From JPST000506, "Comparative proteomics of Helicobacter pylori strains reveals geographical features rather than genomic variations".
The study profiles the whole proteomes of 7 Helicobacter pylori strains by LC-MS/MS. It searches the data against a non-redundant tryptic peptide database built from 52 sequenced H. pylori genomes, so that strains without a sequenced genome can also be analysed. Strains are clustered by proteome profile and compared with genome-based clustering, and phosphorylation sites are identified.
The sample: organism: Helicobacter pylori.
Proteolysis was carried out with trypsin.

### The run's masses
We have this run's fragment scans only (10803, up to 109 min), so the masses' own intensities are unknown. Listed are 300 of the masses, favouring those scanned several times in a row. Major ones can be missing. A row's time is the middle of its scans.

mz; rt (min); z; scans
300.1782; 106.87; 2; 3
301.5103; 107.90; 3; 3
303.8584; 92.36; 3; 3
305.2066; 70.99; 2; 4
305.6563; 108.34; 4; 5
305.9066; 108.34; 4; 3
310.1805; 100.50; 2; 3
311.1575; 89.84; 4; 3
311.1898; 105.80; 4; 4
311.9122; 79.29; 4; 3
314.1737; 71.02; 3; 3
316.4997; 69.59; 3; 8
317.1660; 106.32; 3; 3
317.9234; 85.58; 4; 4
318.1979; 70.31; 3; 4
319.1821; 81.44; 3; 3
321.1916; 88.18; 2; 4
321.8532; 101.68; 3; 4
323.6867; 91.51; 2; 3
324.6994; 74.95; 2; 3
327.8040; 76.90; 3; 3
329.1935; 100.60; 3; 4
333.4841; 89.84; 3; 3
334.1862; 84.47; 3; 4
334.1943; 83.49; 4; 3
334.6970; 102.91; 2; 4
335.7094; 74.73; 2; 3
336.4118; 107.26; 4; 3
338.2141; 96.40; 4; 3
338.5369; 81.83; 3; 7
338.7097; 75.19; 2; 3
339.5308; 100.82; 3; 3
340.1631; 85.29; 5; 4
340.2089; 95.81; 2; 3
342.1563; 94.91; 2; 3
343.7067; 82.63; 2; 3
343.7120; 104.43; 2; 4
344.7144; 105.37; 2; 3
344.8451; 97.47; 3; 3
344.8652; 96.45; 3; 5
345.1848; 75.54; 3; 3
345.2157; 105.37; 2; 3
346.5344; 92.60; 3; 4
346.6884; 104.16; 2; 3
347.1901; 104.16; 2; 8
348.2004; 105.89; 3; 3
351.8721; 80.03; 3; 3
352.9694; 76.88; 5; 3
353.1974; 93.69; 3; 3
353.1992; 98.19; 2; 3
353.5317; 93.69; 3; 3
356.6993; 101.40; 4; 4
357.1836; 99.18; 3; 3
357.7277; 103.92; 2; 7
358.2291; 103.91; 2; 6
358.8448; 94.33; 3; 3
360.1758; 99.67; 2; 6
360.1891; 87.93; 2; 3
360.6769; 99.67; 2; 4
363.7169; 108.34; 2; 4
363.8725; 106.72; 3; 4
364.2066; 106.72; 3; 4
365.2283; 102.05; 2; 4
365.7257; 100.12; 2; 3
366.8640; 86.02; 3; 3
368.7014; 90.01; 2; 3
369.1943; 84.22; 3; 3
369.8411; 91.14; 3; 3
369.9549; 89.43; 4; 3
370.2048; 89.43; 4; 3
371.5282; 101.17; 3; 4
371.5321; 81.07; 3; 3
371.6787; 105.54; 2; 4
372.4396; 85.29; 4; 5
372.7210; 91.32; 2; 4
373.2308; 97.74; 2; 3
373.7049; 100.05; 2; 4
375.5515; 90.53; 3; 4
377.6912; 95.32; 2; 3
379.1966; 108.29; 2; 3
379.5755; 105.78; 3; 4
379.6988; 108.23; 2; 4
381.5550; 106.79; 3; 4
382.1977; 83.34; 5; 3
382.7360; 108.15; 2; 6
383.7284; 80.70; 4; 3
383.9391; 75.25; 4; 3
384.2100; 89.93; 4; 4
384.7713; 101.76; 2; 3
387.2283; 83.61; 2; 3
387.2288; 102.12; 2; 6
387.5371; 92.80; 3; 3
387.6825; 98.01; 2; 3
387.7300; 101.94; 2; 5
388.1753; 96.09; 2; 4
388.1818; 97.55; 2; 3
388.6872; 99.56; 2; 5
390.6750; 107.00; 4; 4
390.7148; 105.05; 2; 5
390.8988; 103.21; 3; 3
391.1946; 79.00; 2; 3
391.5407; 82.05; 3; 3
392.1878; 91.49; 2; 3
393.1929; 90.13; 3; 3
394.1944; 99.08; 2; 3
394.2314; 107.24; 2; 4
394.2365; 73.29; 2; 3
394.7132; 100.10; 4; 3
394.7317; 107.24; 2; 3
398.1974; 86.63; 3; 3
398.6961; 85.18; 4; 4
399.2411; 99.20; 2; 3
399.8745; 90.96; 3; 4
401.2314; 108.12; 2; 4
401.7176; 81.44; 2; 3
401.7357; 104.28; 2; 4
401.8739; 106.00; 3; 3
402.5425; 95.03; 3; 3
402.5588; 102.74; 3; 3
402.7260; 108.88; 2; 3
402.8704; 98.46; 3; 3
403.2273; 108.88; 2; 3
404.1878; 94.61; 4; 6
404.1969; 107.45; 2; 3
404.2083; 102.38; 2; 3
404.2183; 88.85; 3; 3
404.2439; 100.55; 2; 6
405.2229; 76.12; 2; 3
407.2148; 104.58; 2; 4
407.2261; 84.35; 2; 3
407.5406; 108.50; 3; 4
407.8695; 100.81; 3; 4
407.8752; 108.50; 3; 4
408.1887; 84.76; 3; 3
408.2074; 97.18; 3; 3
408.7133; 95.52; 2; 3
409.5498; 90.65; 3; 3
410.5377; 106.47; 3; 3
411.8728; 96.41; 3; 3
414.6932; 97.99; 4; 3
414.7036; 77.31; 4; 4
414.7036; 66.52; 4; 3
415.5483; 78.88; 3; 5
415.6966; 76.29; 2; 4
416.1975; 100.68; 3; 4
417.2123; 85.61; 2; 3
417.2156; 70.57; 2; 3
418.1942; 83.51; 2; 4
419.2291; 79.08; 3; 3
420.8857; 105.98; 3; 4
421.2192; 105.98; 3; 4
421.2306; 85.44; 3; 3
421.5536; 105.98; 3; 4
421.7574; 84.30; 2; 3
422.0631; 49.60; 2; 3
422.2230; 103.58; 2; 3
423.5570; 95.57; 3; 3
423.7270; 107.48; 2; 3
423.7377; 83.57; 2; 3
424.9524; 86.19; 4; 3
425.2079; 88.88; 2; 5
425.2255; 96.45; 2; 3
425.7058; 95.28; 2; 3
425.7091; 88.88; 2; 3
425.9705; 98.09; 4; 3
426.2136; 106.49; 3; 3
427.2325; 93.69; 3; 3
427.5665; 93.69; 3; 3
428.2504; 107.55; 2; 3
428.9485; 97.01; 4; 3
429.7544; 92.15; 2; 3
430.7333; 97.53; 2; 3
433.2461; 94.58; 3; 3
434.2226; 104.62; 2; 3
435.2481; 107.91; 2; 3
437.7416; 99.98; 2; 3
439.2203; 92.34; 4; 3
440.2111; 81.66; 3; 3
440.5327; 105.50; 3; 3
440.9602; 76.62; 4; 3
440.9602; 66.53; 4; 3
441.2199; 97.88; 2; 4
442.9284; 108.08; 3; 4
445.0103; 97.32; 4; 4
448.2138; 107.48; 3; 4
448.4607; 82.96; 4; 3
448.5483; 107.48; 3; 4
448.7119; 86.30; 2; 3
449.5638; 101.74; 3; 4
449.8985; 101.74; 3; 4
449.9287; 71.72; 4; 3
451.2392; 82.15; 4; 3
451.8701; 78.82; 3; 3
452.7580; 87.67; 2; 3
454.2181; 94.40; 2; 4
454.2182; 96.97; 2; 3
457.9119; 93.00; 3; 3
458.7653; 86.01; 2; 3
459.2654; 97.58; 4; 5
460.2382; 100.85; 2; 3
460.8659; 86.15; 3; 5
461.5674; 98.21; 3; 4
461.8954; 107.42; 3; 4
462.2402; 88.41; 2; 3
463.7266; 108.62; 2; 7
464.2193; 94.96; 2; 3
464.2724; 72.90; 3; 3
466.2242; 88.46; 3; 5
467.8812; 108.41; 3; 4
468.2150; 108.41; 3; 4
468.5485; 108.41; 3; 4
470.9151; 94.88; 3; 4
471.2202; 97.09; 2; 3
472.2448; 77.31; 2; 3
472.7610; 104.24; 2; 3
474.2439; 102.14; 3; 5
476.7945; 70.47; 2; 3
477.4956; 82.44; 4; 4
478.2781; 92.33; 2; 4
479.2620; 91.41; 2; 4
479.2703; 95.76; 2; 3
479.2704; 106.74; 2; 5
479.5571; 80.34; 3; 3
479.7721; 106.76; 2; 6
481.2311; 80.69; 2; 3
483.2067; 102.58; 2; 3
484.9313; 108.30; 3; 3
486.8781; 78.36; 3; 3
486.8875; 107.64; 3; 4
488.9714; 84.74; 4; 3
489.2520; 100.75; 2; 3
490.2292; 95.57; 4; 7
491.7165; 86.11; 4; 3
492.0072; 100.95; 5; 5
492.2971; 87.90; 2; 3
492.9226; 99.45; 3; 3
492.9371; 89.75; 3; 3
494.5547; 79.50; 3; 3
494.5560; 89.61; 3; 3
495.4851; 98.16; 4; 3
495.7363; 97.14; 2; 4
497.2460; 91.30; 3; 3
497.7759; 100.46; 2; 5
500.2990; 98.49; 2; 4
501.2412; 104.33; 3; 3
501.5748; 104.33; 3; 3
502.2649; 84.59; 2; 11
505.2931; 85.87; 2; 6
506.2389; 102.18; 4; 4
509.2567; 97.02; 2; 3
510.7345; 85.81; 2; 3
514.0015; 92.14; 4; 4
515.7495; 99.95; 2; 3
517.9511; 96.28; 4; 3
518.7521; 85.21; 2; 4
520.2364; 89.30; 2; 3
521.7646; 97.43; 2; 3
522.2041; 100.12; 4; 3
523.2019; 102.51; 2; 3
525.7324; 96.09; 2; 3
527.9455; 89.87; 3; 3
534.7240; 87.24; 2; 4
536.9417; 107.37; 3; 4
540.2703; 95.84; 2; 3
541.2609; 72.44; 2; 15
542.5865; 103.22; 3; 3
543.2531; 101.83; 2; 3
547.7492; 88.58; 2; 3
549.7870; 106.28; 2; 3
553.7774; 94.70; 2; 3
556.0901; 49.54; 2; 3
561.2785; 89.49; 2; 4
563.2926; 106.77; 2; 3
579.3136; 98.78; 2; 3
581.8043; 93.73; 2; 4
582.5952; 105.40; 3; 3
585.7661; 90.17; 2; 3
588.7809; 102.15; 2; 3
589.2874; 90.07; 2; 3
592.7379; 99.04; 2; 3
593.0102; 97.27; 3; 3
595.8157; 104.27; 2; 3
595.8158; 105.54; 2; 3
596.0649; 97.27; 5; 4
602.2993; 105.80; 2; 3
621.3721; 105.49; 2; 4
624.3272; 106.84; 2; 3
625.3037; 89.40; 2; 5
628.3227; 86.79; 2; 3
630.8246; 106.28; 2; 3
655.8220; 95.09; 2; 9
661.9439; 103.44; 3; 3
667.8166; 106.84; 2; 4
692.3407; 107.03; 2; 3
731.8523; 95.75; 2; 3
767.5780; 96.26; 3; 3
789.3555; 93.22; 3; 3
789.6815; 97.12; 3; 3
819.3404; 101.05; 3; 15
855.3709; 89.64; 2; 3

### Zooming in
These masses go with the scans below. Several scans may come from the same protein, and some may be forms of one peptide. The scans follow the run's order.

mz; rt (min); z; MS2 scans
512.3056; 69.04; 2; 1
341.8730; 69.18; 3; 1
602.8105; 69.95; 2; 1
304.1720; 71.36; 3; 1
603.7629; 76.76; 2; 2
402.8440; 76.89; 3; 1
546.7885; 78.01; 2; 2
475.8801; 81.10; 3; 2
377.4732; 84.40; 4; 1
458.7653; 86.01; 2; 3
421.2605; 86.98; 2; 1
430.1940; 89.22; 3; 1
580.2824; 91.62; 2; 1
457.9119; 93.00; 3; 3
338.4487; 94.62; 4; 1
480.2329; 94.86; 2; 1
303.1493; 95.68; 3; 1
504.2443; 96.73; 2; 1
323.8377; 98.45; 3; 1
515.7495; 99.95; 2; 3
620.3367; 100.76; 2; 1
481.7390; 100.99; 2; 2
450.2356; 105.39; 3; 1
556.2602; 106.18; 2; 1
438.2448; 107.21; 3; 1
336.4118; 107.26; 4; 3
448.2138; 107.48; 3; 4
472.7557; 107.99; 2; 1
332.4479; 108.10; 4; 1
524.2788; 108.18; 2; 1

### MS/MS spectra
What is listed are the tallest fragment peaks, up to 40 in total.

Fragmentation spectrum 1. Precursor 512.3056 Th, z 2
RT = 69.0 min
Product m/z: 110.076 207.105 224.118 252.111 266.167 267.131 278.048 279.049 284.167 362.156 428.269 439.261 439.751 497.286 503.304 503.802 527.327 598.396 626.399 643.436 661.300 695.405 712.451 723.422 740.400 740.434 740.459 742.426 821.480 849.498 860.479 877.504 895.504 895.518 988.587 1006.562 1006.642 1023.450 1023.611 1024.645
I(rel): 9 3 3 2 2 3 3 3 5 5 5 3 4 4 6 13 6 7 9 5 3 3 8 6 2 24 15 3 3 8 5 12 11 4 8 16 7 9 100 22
Matches:
1. RSLAVVNHK - secure
Peak labels:
ion	m/z
y2	284.167
b4	428.269
b8++	439.261
y4	497.286
precursor-H2O++	503.304
precursor-NH3++	503.802
b5	527.327
b6	626.399
a7	712.451
b7-NH3	723.422
b7	740.434
y8-H2O	849.498
b8-NH3	860.479
b8	877.504
precursor	1023.611

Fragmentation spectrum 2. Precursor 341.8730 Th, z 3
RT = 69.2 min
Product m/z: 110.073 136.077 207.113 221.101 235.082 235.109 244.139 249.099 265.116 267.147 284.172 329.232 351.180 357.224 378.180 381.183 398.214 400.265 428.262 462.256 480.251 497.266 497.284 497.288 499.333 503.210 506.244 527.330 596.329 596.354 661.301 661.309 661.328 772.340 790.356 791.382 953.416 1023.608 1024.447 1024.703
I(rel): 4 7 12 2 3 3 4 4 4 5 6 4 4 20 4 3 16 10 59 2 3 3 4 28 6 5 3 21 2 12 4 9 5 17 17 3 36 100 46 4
The same neutral mass as scan 1, at another charge and at about the same time. The peaks in common include that scan's b4, b5, y2 and y4.
Matches:
1. RSLAVVNHK - secure
Peak labels:
ion	m/z
H immonium	110.073
b2	244.139
y2-NH3	267.147
y2	284.172
a3	329.232
int. VNH	351.180
b3	357.224
y3-NH3	381.183
y3	398.214
a4	400.265
b4	428.262
y4-NH3	480.251
y4	497.284
a5	499.333
b5	527.330
y5	596.354
precursor	1023.608

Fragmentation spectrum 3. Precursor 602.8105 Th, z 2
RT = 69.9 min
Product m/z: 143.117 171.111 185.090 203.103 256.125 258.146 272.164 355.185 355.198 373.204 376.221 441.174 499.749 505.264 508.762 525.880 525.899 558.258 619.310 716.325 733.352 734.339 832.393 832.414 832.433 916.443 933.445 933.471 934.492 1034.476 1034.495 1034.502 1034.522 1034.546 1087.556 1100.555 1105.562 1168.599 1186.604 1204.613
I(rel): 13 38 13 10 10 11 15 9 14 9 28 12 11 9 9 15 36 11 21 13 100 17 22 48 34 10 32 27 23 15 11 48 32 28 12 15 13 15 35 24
Matches:
1. VATTVNNETQK - probable
2. AVTTVNNETQK - outside chance
Another sequence also explains some of the peaks.
Peak labels (top candidate):
ion	m/z
a2	143.117
b2	171.111
int. TT	203.103
y2-NH3	258.146
b3	272.164
b4-H2O	355.198
b4	373.204
y3	376.221
y4	505.264
y9-H2O++	508.762
y5	619.310
y6-NH3	716.325
y6	733.352
y7	832.414
y8-NH3	916.443
y8	933.471
y9	1034.502
y10-H2O	1087.556
y10	1105.562

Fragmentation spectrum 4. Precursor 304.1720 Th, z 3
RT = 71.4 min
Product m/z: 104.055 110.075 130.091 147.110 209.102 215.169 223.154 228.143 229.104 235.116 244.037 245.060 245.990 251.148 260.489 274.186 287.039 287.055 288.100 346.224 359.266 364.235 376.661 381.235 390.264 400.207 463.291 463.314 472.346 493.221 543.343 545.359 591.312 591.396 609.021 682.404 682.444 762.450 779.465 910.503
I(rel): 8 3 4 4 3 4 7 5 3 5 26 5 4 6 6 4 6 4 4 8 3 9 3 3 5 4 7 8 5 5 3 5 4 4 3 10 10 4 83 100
Matches:
1. MPHTLRR - favoured
Peak labels:
ion	m/z
M immonium	104.055
y5+++	228.143
b2	229.104
y6-H2O++	381.235
y4	545.359
y5	682.404
y6-NH3	762.450
y6	779.465
precursor	910.503

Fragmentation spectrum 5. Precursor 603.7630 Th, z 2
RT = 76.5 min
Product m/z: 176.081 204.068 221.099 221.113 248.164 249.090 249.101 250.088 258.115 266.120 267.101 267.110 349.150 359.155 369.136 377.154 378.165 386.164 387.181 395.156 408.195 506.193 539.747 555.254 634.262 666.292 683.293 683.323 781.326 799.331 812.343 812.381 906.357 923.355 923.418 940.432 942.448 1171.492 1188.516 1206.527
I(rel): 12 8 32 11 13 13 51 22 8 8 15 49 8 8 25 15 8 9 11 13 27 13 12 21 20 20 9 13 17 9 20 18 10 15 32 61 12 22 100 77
Matches:
1. EHQEQFC[+57.0215]TK - secure
Peak labels:
ion	m/z
y2	248.164
b2-H2O	249.101
b2	267.110
b3-H2O	377.154
y3	408.195
b4-H2O	506.193
y4	555.254
b5-H2O	634.262
y5-NH3	666.292
y5	683.323
b6-H2O	781.326
b6	799.331
y6	812.381
y7-NH3	923.418
y7	940.432
precursor	1206.527

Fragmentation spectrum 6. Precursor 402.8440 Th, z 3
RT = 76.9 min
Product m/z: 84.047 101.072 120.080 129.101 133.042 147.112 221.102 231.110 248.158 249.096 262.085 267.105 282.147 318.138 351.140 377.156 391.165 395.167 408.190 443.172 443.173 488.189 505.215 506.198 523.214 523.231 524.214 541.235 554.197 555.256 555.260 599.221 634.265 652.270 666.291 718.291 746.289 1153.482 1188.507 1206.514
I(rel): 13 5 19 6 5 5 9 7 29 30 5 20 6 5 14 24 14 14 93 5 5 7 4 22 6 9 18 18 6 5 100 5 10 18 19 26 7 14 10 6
The same neutral mass as scan 5, at another charge and at about the same time. Recurring here: that scan's b2, y2, y3 and y4.
Matches:
1. EHQEQFC[+57.0215]TK - secure
Peak labels:
ion	m/z
Q immonium	101.072
F immonium	120.080
y1-H2O	129.101
C(cam) immonium	133.042
y1	147.112
y2	248.158
b2-H2O	249.096
int. C[+57.0215]T	262.085
b2	267.105
b3-H2O	377.156
y3-NH3	391.165
b3	395.167
y3	408.190
b4-H2O	506.198
b4	524.214
y4	555.260
b5-H2O	634.265
b5	652.270
y5-NH3	666.291
precursor	1206.514

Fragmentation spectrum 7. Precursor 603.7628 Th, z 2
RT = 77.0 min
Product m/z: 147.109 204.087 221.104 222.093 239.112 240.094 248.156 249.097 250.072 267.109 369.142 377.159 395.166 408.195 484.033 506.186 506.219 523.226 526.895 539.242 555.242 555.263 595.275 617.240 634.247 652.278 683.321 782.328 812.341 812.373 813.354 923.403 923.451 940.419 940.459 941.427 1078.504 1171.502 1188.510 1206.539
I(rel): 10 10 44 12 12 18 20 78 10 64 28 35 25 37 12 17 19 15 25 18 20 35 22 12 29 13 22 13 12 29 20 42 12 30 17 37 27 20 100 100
Same precursor as scan 5. Shared peaks include scan 5's b2, y3, y4, y5, y6 and y7.
Matches:
1. EHQEQFC[+57.0215]TK - secure
Peak labels:
ion	m/z
a2	239.112
y2	248.156
b2-H2O	249.097
b2	267.109
b3-H2O	377.159
b3	395.166
y3	408.195
int. HQEQ	523.226
y8++	539.242
y4	555.263
b5-H2O	634.247
b5	652.278
y5	683.321
y6	812.373
y7-NH3	923.403
y7	940.419

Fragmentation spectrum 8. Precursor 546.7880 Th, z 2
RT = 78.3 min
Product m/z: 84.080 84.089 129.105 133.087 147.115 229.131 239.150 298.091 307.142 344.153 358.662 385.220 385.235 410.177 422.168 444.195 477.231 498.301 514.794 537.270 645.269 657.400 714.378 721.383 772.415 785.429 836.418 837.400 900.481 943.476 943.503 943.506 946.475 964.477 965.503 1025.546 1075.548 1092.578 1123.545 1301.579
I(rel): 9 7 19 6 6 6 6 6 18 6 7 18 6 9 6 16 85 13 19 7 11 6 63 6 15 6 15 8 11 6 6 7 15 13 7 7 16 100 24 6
Matches:
1. KQDALSM[+15.9949]GVK - probable
Peak labels:
ion	m/z
K-NH3 immonium	84.080
y1	147.115
b2-H2O	239.150
precursor-CH4SO++	514.794
y5	537.270
y7	721.383
y8-CH4SO	772.415
y8	836.418
y9-CH4SO	900.481
b9	946.475
y9	964.477
precursor	1092.578

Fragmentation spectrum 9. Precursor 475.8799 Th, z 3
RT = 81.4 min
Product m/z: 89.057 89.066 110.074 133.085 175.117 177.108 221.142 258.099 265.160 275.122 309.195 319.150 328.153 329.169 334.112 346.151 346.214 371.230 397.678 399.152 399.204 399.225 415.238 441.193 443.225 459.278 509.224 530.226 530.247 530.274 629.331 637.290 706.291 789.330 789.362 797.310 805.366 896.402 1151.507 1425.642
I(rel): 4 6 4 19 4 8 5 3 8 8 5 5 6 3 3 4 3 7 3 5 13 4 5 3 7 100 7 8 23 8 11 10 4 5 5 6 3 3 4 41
Matches:
1. HHAYQC[+57.0215]VMSHR - secure
Peak labels:
ion	m/z
H immonium	110.074
y1	175.117
b2	275.122
b5++	319.150
b3-H2O	328.153
y3	399.204
b4	509.224
y4	530.247
b5	637.290
y6	789.362
b6	797.310
y9	1151.507

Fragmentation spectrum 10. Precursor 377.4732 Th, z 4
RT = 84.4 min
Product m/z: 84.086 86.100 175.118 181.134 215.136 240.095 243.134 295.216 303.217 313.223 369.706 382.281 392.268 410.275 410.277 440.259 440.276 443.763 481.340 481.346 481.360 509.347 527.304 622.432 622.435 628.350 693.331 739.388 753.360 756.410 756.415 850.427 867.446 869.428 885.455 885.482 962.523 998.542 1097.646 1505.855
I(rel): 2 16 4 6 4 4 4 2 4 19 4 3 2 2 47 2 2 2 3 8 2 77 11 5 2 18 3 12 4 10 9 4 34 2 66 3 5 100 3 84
Matches:
1. KIAPVIEQTSHKR - secure
Peak labels:
ion	m/z
y1	175.118
int. IE	243.134
b3-H2O	295.216
y2	303.217
b3	313.223
y6-H2O++	369.706
a4	382.281
b4-H2O	392.268
b4	410.275
y3	440.276
b5	509.347
y4	527.304
b6	622.432
y5	628.350
y6-NH3	739.388
y6	756.410
y7-H2O	867.446
y7	885.455
y8	998.542

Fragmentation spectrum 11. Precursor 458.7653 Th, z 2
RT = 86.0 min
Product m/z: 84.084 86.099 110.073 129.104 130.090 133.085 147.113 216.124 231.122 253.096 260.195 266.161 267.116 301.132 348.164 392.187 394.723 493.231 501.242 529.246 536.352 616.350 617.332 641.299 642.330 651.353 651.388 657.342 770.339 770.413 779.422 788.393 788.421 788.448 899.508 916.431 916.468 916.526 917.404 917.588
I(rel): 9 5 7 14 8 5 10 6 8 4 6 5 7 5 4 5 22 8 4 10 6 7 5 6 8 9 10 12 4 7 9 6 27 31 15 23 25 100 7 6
Matches:
1. KHDLYIK - probable
Peak labels:
ion	m/z
L/I immonium	86.099
H immonium	110.073
y1-H2O	129.104
y1	147.113
y2	260.195
b2	266.161
y6++	394.723
y4	536.352
b5	657.342
b6	770.413
y6	788.421
precursor	916.526

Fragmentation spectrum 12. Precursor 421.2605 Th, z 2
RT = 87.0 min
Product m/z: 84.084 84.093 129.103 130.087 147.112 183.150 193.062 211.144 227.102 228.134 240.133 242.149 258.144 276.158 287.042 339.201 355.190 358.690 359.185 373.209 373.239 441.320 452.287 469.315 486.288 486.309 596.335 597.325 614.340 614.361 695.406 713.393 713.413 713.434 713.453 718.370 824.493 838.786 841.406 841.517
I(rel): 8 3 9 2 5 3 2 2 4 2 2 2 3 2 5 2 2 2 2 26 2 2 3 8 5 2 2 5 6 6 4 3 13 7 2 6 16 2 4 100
Matches:
1. KVQIPEK - secure
Peak labels:
ion	m/z
y1-H2O	129.103
y1-NH3	130.087
y1	147.112
b2-NH3	211.144
y2-H2O	258.144
y2	276.158
b3-NH3	339.201
y3	373.209
a4	441.320
b4-NH3	452.287
b4	469.315
y4	486.288
y5-H2O	596.335
y5-NH3	597.325
y5	614.361
b6	695.406
y6	713.413
precursor	841.517

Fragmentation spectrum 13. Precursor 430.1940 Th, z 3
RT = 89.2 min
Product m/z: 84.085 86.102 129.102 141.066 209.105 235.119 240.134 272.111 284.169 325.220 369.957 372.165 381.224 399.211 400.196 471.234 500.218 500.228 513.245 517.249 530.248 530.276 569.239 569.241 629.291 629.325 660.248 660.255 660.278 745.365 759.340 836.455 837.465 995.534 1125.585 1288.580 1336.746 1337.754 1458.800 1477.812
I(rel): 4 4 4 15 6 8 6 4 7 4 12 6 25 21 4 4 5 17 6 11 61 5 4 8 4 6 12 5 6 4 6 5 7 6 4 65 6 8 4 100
Relative to scan 9, this peptide measures about 137.06 Da lighter. Shared peaks include that scan's y3 and y4. Moved by the same mass: scan 9's b4 to 372.165 (b3 here), b5 to 500.228 (b4 here), b6 to 660.255 (b5 here).
Matches:
1. HAYQC[+57.0215]VMSHR - secure
Peak labels:
ion	m/z
b2	209.105
b3	372.165
y3	399.211
b4	500.228
y4	530.248
y5	629.325
b5	660.255

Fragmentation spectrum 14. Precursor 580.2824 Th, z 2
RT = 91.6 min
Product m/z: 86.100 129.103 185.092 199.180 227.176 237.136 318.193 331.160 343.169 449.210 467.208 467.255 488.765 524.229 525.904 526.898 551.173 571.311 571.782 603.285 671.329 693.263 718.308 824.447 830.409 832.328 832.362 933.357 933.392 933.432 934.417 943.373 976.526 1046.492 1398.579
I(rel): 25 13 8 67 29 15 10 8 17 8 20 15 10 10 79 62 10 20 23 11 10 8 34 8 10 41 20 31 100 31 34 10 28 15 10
Matches:
1. LLTNDNGTN[-17.0265]SK - uncertain
2. LLTNDN[-17.0265]GTNSK - outside chance
The peaks do not settle the modification site.
Peak labels (top candidate):
ion	m/z
y1-H2O	129.103
a2	199.180
b2	227.176
y3	331.160
y9++	467.208
y6	603.285
b6	671.329
y7	718.308
y8	832.328
y9	933.392
y10	1046.492

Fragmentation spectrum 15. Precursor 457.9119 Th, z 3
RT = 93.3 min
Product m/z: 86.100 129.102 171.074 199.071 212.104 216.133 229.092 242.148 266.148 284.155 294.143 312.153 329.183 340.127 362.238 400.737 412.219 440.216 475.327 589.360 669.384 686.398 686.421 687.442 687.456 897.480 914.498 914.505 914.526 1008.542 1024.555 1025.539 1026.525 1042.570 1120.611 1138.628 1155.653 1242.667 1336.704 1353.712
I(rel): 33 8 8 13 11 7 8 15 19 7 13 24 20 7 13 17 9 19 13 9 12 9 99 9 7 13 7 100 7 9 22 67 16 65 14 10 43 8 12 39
Matches:
1. ESLQNNPNLSKK - secure
Peak labels:
ion	m/z
y1-H2O	129.102
b2-H2O	199.071
int. NP	212.104
int. SK	216.133
int. NN	229.092
int. LQ	242.148
b3-H2O	312.153
int. SLQ	329.183
y3	362.238
y7++	400.737
int. PNLS	412.219
b4-H2O	440.216
y4	475.327
y5	589.360
y6-NH3	669.384
y6	686.421
y8-NH3	897.480
y8	914.505
y9-H2O	1024.555
y9-NH3	1025.539
y9	1042.570
y10-NH3	1138.628
y10	1155.653
y11	1242.667

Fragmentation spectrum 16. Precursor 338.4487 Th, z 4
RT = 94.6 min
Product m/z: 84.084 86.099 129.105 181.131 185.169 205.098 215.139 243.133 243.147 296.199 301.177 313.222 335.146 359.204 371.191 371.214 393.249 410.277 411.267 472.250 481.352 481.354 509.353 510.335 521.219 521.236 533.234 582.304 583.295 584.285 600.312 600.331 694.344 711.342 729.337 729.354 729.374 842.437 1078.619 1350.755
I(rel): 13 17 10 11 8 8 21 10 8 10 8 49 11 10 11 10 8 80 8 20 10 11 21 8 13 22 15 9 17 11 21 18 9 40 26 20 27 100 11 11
Compared with scan 10, the neutral mass is about 156.10 Da lighter. The peaks in common include that scan's b3, b4 and b5. Moved by the same mass: scan 10's y5 to 472.250 (y4 here), y6 to 600.312 (y5 here), y7 to 729.354 (y6 here), y8 to 842.437 (y7 here).
Matches:
1. KIAPVIEQTSHK - secure
Peak labels:
ion	m/z
L/I immonium	86.099
int. IE-CO	215.139
int. IE	243.133
b3-NH3	296.199
b3	313.222
int. IEQ	371.191
b4-NH3	393.249
b4	410.277
y4	472.250
a5	481.352
b5	509.353
y5-H2O	582.304
y5	600.312
y6-H2O	711.342
y6	729.354
y7	842.437

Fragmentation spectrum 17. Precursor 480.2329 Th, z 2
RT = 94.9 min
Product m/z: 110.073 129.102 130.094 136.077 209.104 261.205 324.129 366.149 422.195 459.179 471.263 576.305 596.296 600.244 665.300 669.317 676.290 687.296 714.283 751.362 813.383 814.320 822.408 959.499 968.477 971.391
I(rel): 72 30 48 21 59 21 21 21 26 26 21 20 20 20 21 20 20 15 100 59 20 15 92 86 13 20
Matches:
1. HADFENVK - secure
Peak labels:
ion	m/z
H immonium	110.073
y1-H2O	129.102
b2	209.104
b3	324.129
y4-H2O	471.263
b5	600.244
b6	714.283
y6	751.362
y7	822.408

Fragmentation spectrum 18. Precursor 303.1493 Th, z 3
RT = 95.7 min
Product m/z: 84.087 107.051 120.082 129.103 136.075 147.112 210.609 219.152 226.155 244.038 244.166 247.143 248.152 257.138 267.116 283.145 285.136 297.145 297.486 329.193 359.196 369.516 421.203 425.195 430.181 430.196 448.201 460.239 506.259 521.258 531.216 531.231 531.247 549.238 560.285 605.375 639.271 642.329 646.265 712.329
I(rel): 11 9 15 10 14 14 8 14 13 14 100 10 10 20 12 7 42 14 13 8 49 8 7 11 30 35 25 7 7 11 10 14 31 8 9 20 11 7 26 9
Matches:
1. HFYTDPK - probable
Peak labels:
ion	m/z
F immonium	120.082
y1-H2O	129.103
Y immonium	136.075
y1	147.112
y2-H2O	226.155
y2	244.166
a2	257.138
b2	285.136
precursor-H2O+++	297.145
y3	359.196
b3-H2O	430.181
b3	448.201
y4	460.239
b4-H2O	531.231
b4	549.238
b5-H2O	646.265

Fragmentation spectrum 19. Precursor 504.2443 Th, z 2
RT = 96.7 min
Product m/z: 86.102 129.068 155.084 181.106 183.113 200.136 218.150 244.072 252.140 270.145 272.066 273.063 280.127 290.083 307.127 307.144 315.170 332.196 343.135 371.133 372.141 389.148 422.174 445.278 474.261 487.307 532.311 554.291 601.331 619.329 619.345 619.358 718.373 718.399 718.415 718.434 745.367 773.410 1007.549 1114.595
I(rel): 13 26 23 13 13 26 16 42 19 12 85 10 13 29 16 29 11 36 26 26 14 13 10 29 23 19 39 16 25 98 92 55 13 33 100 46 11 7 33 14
Matches:
1. EC[+57.0215]VSSLNAK - secure
Peak labels:
ion	m/z
y2	218.150
b2	290.083
y3-NH3	315.170
y3	332.196
b3	389.148
y4	445.278
y5	532.311
y6-H2O	601.331
y6	619.345
y7	718.415

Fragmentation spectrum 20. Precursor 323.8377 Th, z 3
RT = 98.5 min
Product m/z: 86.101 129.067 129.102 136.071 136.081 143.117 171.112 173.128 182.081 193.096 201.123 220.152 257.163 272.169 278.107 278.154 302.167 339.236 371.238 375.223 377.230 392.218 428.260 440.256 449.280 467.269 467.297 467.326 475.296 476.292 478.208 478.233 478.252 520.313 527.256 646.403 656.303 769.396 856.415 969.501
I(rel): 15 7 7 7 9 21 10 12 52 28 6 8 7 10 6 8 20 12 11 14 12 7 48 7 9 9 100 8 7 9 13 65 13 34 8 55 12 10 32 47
Matches:
1. LSLEDHQK - probable
Peak labels:
ion	m/z
y1-H2O	129.102
a2	173.128
b2	201.123
y2-H2O	257.163
y4	527.256
y5	656.303
y7	856.415
precursor	969.501

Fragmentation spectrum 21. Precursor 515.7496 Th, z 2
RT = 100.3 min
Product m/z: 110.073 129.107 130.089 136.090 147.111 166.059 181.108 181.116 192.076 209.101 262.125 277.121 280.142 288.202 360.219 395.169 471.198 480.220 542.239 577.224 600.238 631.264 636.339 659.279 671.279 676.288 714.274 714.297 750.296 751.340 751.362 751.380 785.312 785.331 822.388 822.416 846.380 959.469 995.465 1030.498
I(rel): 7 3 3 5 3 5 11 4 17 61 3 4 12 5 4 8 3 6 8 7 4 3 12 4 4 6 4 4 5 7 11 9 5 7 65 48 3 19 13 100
Relative to scan 17, the neutral mass is about 71.03 Da heavier. Recurring here: that scan's y6. Shifted by that mass: scan 17's b2 to 280.142 (b3 here), b3 to 395.169 (b4 here), b5 to 671.279 (b6 here), b6 to 785.312 (b7 here).
Matches:
1. AHADFENVK - secure
Peak labels:
ion	m/z
H immonium	110.073
y1	147.111
a2	181.108
b2	209.101
b3	280.142
y3	360.219
b4	395.169
int. HADF	471.198
b5	542.239
y5	636.339
b6	671.279
y6	751.362
b7	785.312
y7	822.388
y8	959.469
precursor	1030.498

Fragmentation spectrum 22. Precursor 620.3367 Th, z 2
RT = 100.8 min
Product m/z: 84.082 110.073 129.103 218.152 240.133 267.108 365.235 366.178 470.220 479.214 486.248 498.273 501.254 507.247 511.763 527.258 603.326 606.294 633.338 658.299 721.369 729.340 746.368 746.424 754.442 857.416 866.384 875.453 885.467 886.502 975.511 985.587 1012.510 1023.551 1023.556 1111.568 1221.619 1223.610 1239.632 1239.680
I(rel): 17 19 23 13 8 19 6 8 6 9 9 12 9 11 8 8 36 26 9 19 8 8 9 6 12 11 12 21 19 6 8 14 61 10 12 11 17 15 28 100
Matches:
1. KVHELFMHAK - secure
Peak labels:
ion	m/z
K-NH3 immonium	84.082
H immonium	110.073
y1-H2O	129.103
y2	218.152
b3	365.235
int. VHE	366.178
y4	486.248
b8++	511.763
y7	875.453
b7	885.467
y8	1012.510
y9	1111.568
precursor	1239.680

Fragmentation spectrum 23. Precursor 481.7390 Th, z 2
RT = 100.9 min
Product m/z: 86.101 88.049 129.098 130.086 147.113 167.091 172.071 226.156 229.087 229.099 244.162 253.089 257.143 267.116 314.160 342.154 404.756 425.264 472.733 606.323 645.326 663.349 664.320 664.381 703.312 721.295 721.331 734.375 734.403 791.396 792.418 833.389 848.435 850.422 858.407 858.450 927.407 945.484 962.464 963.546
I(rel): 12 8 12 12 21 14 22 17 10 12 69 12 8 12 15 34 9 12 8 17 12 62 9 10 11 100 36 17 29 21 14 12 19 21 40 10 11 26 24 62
Matches:
1. NGGAGAM[+15.9949]LQK - favoured
2. NGGAGSMLQK - outside chance
Another sequence also explains some of the peaks.
Peak labels (top candidate):
ion	m/z
y1-NH3	130.086
y1	147.113
b2	172.071
b3	229.087
precursor-H2O++	472.733
y5	606.323
y6	663.349
y7	734.375
y8	791.396
y9	848.435
precursor	962.464

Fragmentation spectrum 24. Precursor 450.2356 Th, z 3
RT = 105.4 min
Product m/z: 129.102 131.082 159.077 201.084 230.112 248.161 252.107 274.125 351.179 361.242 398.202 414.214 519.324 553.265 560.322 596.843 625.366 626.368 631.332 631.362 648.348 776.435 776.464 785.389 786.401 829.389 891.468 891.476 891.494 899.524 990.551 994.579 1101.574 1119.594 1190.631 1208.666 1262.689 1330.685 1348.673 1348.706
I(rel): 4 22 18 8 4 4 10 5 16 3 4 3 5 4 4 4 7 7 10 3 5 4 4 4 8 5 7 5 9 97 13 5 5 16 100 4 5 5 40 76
Matches:
1. SAAEVDKESALTK - secure
Peak labels:
ion	m/z
y1-H2O	129.102
a2	131.082
b2	159.077
b3	230.112
y2	248.161
b7++	351.179
y3	361.242
y5	519.324
y12++	631.332
y6	648.348
y7	776.464
y8	891.476
y9	990.551
y10-H2O	1101.574
y10	1119.594
y11	1190.631
precursor	1348.706

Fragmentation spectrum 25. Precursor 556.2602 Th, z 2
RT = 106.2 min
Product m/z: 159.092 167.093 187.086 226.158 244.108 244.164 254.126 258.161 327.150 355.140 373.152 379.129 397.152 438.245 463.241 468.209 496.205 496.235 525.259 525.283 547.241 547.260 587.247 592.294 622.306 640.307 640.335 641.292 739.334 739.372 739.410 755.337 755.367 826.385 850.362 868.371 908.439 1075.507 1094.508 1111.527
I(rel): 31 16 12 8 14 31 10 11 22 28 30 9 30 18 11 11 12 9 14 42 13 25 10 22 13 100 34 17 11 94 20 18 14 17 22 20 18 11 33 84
Matches:
1. EGWVDSH[+57.0215]PK - probable
Peak labels:
ion	m/z
W immonium	159.092
int. GW	244.108
y2	244.164
b3-H2O	355.140
b3	373.152
y3	438.245
y4	525.283
precursor-H2O++	547.260
b5	587.247
y5-H2O	622.306
y5	640.307
y6	739.372
b7-H2O	850.362
b7	868.371
y7-NH3	908.439

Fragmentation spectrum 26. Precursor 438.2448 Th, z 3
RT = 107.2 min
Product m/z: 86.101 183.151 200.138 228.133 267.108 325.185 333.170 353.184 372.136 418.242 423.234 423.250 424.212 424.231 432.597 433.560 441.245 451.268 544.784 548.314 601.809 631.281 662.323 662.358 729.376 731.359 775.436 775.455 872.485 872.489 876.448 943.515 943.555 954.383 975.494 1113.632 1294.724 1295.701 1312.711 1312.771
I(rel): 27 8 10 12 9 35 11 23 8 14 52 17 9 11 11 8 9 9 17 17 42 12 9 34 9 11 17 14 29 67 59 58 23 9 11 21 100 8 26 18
Matches:
1. QAGLAPLNSKGEK - secure
Peak labels:
ion	m/z
b4-NH3	353.184
b5-H2O	423.234
b5-NH3	424.212
b5	441.245
y5	548.314
y6	662.358
y7	775.436
y8	872.485
y9	943.515
y11	1113.632

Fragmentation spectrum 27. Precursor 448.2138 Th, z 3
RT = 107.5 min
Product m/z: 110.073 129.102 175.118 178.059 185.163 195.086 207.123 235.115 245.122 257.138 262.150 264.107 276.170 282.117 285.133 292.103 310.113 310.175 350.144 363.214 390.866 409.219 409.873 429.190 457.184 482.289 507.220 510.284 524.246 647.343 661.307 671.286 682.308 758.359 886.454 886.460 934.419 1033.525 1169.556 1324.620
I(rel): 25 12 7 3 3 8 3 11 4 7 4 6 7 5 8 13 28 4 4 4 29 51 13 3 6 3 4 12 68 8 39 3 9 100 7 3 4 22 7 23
Matches:
1. DGHFKPHDFSR - secure
Peak labels:
ion	m/z
H immonium	110.073
y1	175.118
int. GH	195.086
y2-NH3	245.122
int. HF-CO	257.138
y2	262.150
int. FK	276.170
a3	282.117
int. HF	285.133
b3-H2O	292.103
b3	310.113
int. PHD	350.144
int. KPH	363.214
y9+++	390.866
y3	409.219
y10+++	409.873
a4	429.190
b4	457.184
y4-NH3	507.220
int. HFKP	510.284
y4	524.246
y5	661.307
y6	758.359
y7	886.454
b8	934.419
y8	1033.525

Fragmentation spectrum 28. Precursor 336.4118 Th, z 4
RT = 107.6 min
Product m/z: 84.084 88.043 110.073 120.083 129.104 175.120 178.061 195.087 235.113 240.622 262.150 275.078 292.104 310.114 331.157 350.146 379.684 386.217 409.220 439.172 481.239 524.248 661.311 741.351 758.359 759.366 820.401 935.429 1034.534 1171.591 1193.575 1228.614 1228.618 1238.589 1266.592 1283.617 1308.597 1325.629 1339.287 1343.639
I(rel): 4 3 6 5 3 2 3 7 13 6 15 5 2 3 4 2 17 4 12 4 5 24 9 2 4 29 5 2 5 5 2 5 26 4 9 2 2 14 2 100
The same neutral mass as scan 27, in a different charge state and at about the same time. The peaks in common include scan 27's b3, y1, y2, y3, y4, y5 and y6.
Matches:
1. DGHFKPHDFSR - secure
Peak labels:
ion	m/z
H immonium	110.073
F immonium	120.083
y1	175.120
y2	262.150
b3-H2O	292.104
b3	310.114
y5++	331.157
int. PHD	350.146
y6++	379.684
y3	409.220
b4-H2O	439.172
y4	524.248
y5	661.311
y6	758.359

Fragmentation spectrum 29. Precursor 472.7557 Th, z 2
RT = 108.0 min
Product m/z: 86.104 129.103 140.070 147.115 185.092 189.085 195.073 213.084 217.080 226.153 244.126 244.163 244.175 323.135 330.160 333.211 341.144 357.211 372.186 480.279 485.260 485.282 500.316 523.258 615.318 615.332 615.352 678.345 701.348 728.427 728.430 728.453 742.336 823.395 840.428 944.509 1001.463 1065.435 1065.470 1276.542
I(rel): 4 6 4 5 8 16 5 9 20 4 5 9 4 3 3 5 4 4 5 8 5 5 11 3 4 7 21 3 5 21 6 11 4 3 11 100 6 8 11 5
Matches:
1. SEIDKQPK - secure
Peak labels:
ion	m/z
y1-H2O	129.103
y1	147.115
a2	189.085
b2	217.080
y2-H2O	226.153
y2	244.163
b3	330.160
int. IDK	357.211
int. DKQ	372.186
y4	500.316
y5	615.352
b6	701.348
y6	728.430

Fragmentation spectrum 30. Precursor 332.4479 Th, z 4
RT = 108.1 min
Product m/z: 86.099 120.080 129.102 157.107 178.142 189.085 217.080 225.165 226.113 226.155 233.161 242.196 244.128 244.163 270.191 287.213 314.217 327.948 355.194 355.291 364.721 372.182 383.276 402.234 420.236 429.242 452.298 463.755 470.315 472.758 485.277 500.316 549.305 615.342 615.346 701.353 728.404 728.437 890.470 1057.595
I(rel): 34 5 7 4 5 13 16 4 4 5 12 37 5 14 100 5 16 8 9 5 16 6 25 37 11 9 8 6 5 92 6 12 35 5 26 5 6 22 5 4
Relative to scan 29, this peptide measures about 382.27 Da heavier. Recurring here: scan 29's y2, y4, y5 and y6.
Matches:
1. RIISEIDKQPK - secure
Peak labels:
ion	m/z
L/I immonium	86.099
y1-H2O	129.102
int. SE	217.080
y2-H2O	226.155
a2	242.196
int. DK	244.128
y2	244.163
b2	270.191
precursor-H2O++++	327.948
y3-NH3	355.194
y6++	364.721
b3	383.276
y7-H2O++	420.236
y7++	429.242
b4-H2O	452.298
y8-H2O++	463.755
b4	470.315
y8++	472.758
int. IDKQ	485.277
y4	500.316
y5	615.346
y6	728.437
y9	1057.595

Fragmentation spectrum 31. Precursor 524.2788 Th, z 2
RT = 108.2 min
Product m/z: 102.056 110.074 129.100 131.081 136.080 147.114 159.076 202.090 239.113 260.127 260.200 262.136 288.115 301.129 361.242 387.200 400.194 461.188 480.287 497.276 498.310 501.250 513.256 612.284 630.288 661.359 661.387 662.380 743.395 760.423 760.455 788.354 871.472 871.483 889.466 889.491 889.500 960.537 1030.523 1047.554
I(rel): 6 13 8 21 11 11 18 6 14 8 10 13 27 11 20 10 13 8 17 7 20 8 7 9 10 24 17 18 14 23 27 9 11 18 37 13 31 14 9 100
Matches:
1. SAEVYHTLK - probable
Peak labels:
ion	m/z
E immonium	102.056
H immonium	110.074
y1-H2O	129.100
a2	131.081
y1	147.114
b2	159.076
int. HT	239.113
a3	260.127
y2	260.200
b3	288.115
int. YH	301.129
y3	361.242
int. VYH	400.194
y4-H2O	480.287
y4	498.310
y5	661.359
y6-NH3	743.395
y6	760.423
b7	788.354
y7-H2O	871.472
y7	889.466

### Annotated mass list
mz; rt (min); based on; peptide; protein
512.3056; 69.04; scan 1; RSLAVVNHK; fumC
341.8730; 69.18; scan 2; RSLAVVNHK; fumC
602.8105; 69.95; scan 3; VATTVNNETQK; cag1
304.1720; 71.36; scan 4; MPHTLRR (uncertain); glnA, if the peptide is right
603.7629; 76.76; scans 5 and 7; EHQEQFC[+57.0215]TK; Alcohol dehydrogenase (A0ABD4B6E0)
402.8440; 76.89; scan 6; EHQEQFC[+57.0215]TK; Alcohol dehydrogenase (A0ABD4B6E0)
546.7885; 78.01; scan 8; KQDALSM[+15.9949]GVK; Alcohol dehydrogenase (A0ABD4B6E0)
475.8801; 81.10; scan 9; HHAYQC[+57.0215]VMSHR; eno
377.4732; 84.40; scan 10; KIAPVIEQTSHKR; dnaN
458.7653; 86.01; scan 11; KHDLYIK; mnmA
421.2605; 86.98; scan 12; KVQIPEK; HP_0175
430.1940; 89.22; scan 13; HAYQC[+57.0215]VMSHR; eno
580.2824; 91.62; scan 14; LLTNDNGTN[-17.0265]SK (uncertain); a variant or close relative of hopQ, if the peptide is right
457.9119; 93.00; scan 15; ESLQNNPNLSKK; hypB
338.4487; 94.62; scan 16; KIAPVIEQTSHK; dnaN
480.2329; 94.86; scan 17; HADFENVK; grpE
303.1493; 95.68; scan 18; HFYTDPK; Alcohol dehydrogenase (A0ABD4B6E0)
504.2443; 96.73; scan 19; EC[+57.0215]VSSLNAK; cagE
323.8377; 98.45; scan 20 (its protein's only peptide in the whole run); LSLEDHQK; Flagellar protein (A0AB36S0V3) (rests on one peptide)
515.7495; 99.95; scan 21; AHADFENVK; a variant or close relative of grpE
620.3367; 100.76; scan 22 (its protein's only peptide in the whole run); KVHELFMHAK; ATP-dependent metallopeptidase FtsH/Yme1/Tma family protein (A0A7K1NZ14) (rests on one peptide)
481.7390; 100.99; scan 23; NGGAGAM[+15.9949]LQK (uncertain); -
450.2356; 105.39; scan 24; SAAEVDKESALTK; a variant or close relative of grpE
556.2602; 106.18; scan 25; EGWVDSH[+57.0215]PK; M3 family oligoendopeptidase (A0A7K1NZH6)
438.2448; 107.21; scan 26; QAGLAPLNSKGEK; hopQ
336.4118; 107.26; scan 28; DGHFKPHDFSR; Alcohol dehydrogenase (A0ABD4B6E0)
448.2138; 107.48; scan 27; DGHFKPHDFSR; Alcohol dehydrogenase (A0ABD4B6E0)
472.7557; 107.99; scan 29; SEIDKQPK; HP_0175 (or a close relative)
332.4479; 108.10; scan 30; RIISEIDKQPK; HP_0175 (or a close relative)
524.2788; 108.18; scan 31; SAEVYHTLK; eno

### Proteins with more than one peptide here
- Scans 5, 6, 7, 8, 18, 27 and 28: 4 peptides of Alcohol dehydrogenase (AM496_02885, A0ABD4B6E0). These scans cover residues 14-24, 103-111 and 213-229 of its 348 residues.
- Scans 9, 13 and 31: 3 peptides of Enolase (eno, P48285). These scans cover residues 182-190 and 357-367 of its 426 residues.
- Scans 10 and 16: 2 peptides of Beta sliding clamp (dnaN, Q9ZLX4). These scans cover residues 140-152 of its 374 residues.
- Scans 12, 29 and 30: 3 peptides of Putative peptidyl-prolyl cis-trans isomerase HP_0175 (HP_0175, P56112). These scans cover residues 132-138 and 172-182 of its 299 residues. 2 of the peptides could also come from a close relative.
- Scans 17, 21 and 24: 3 peptides of Protein GrpE (grpE, A0AAE7DTC8) or of its close relatives.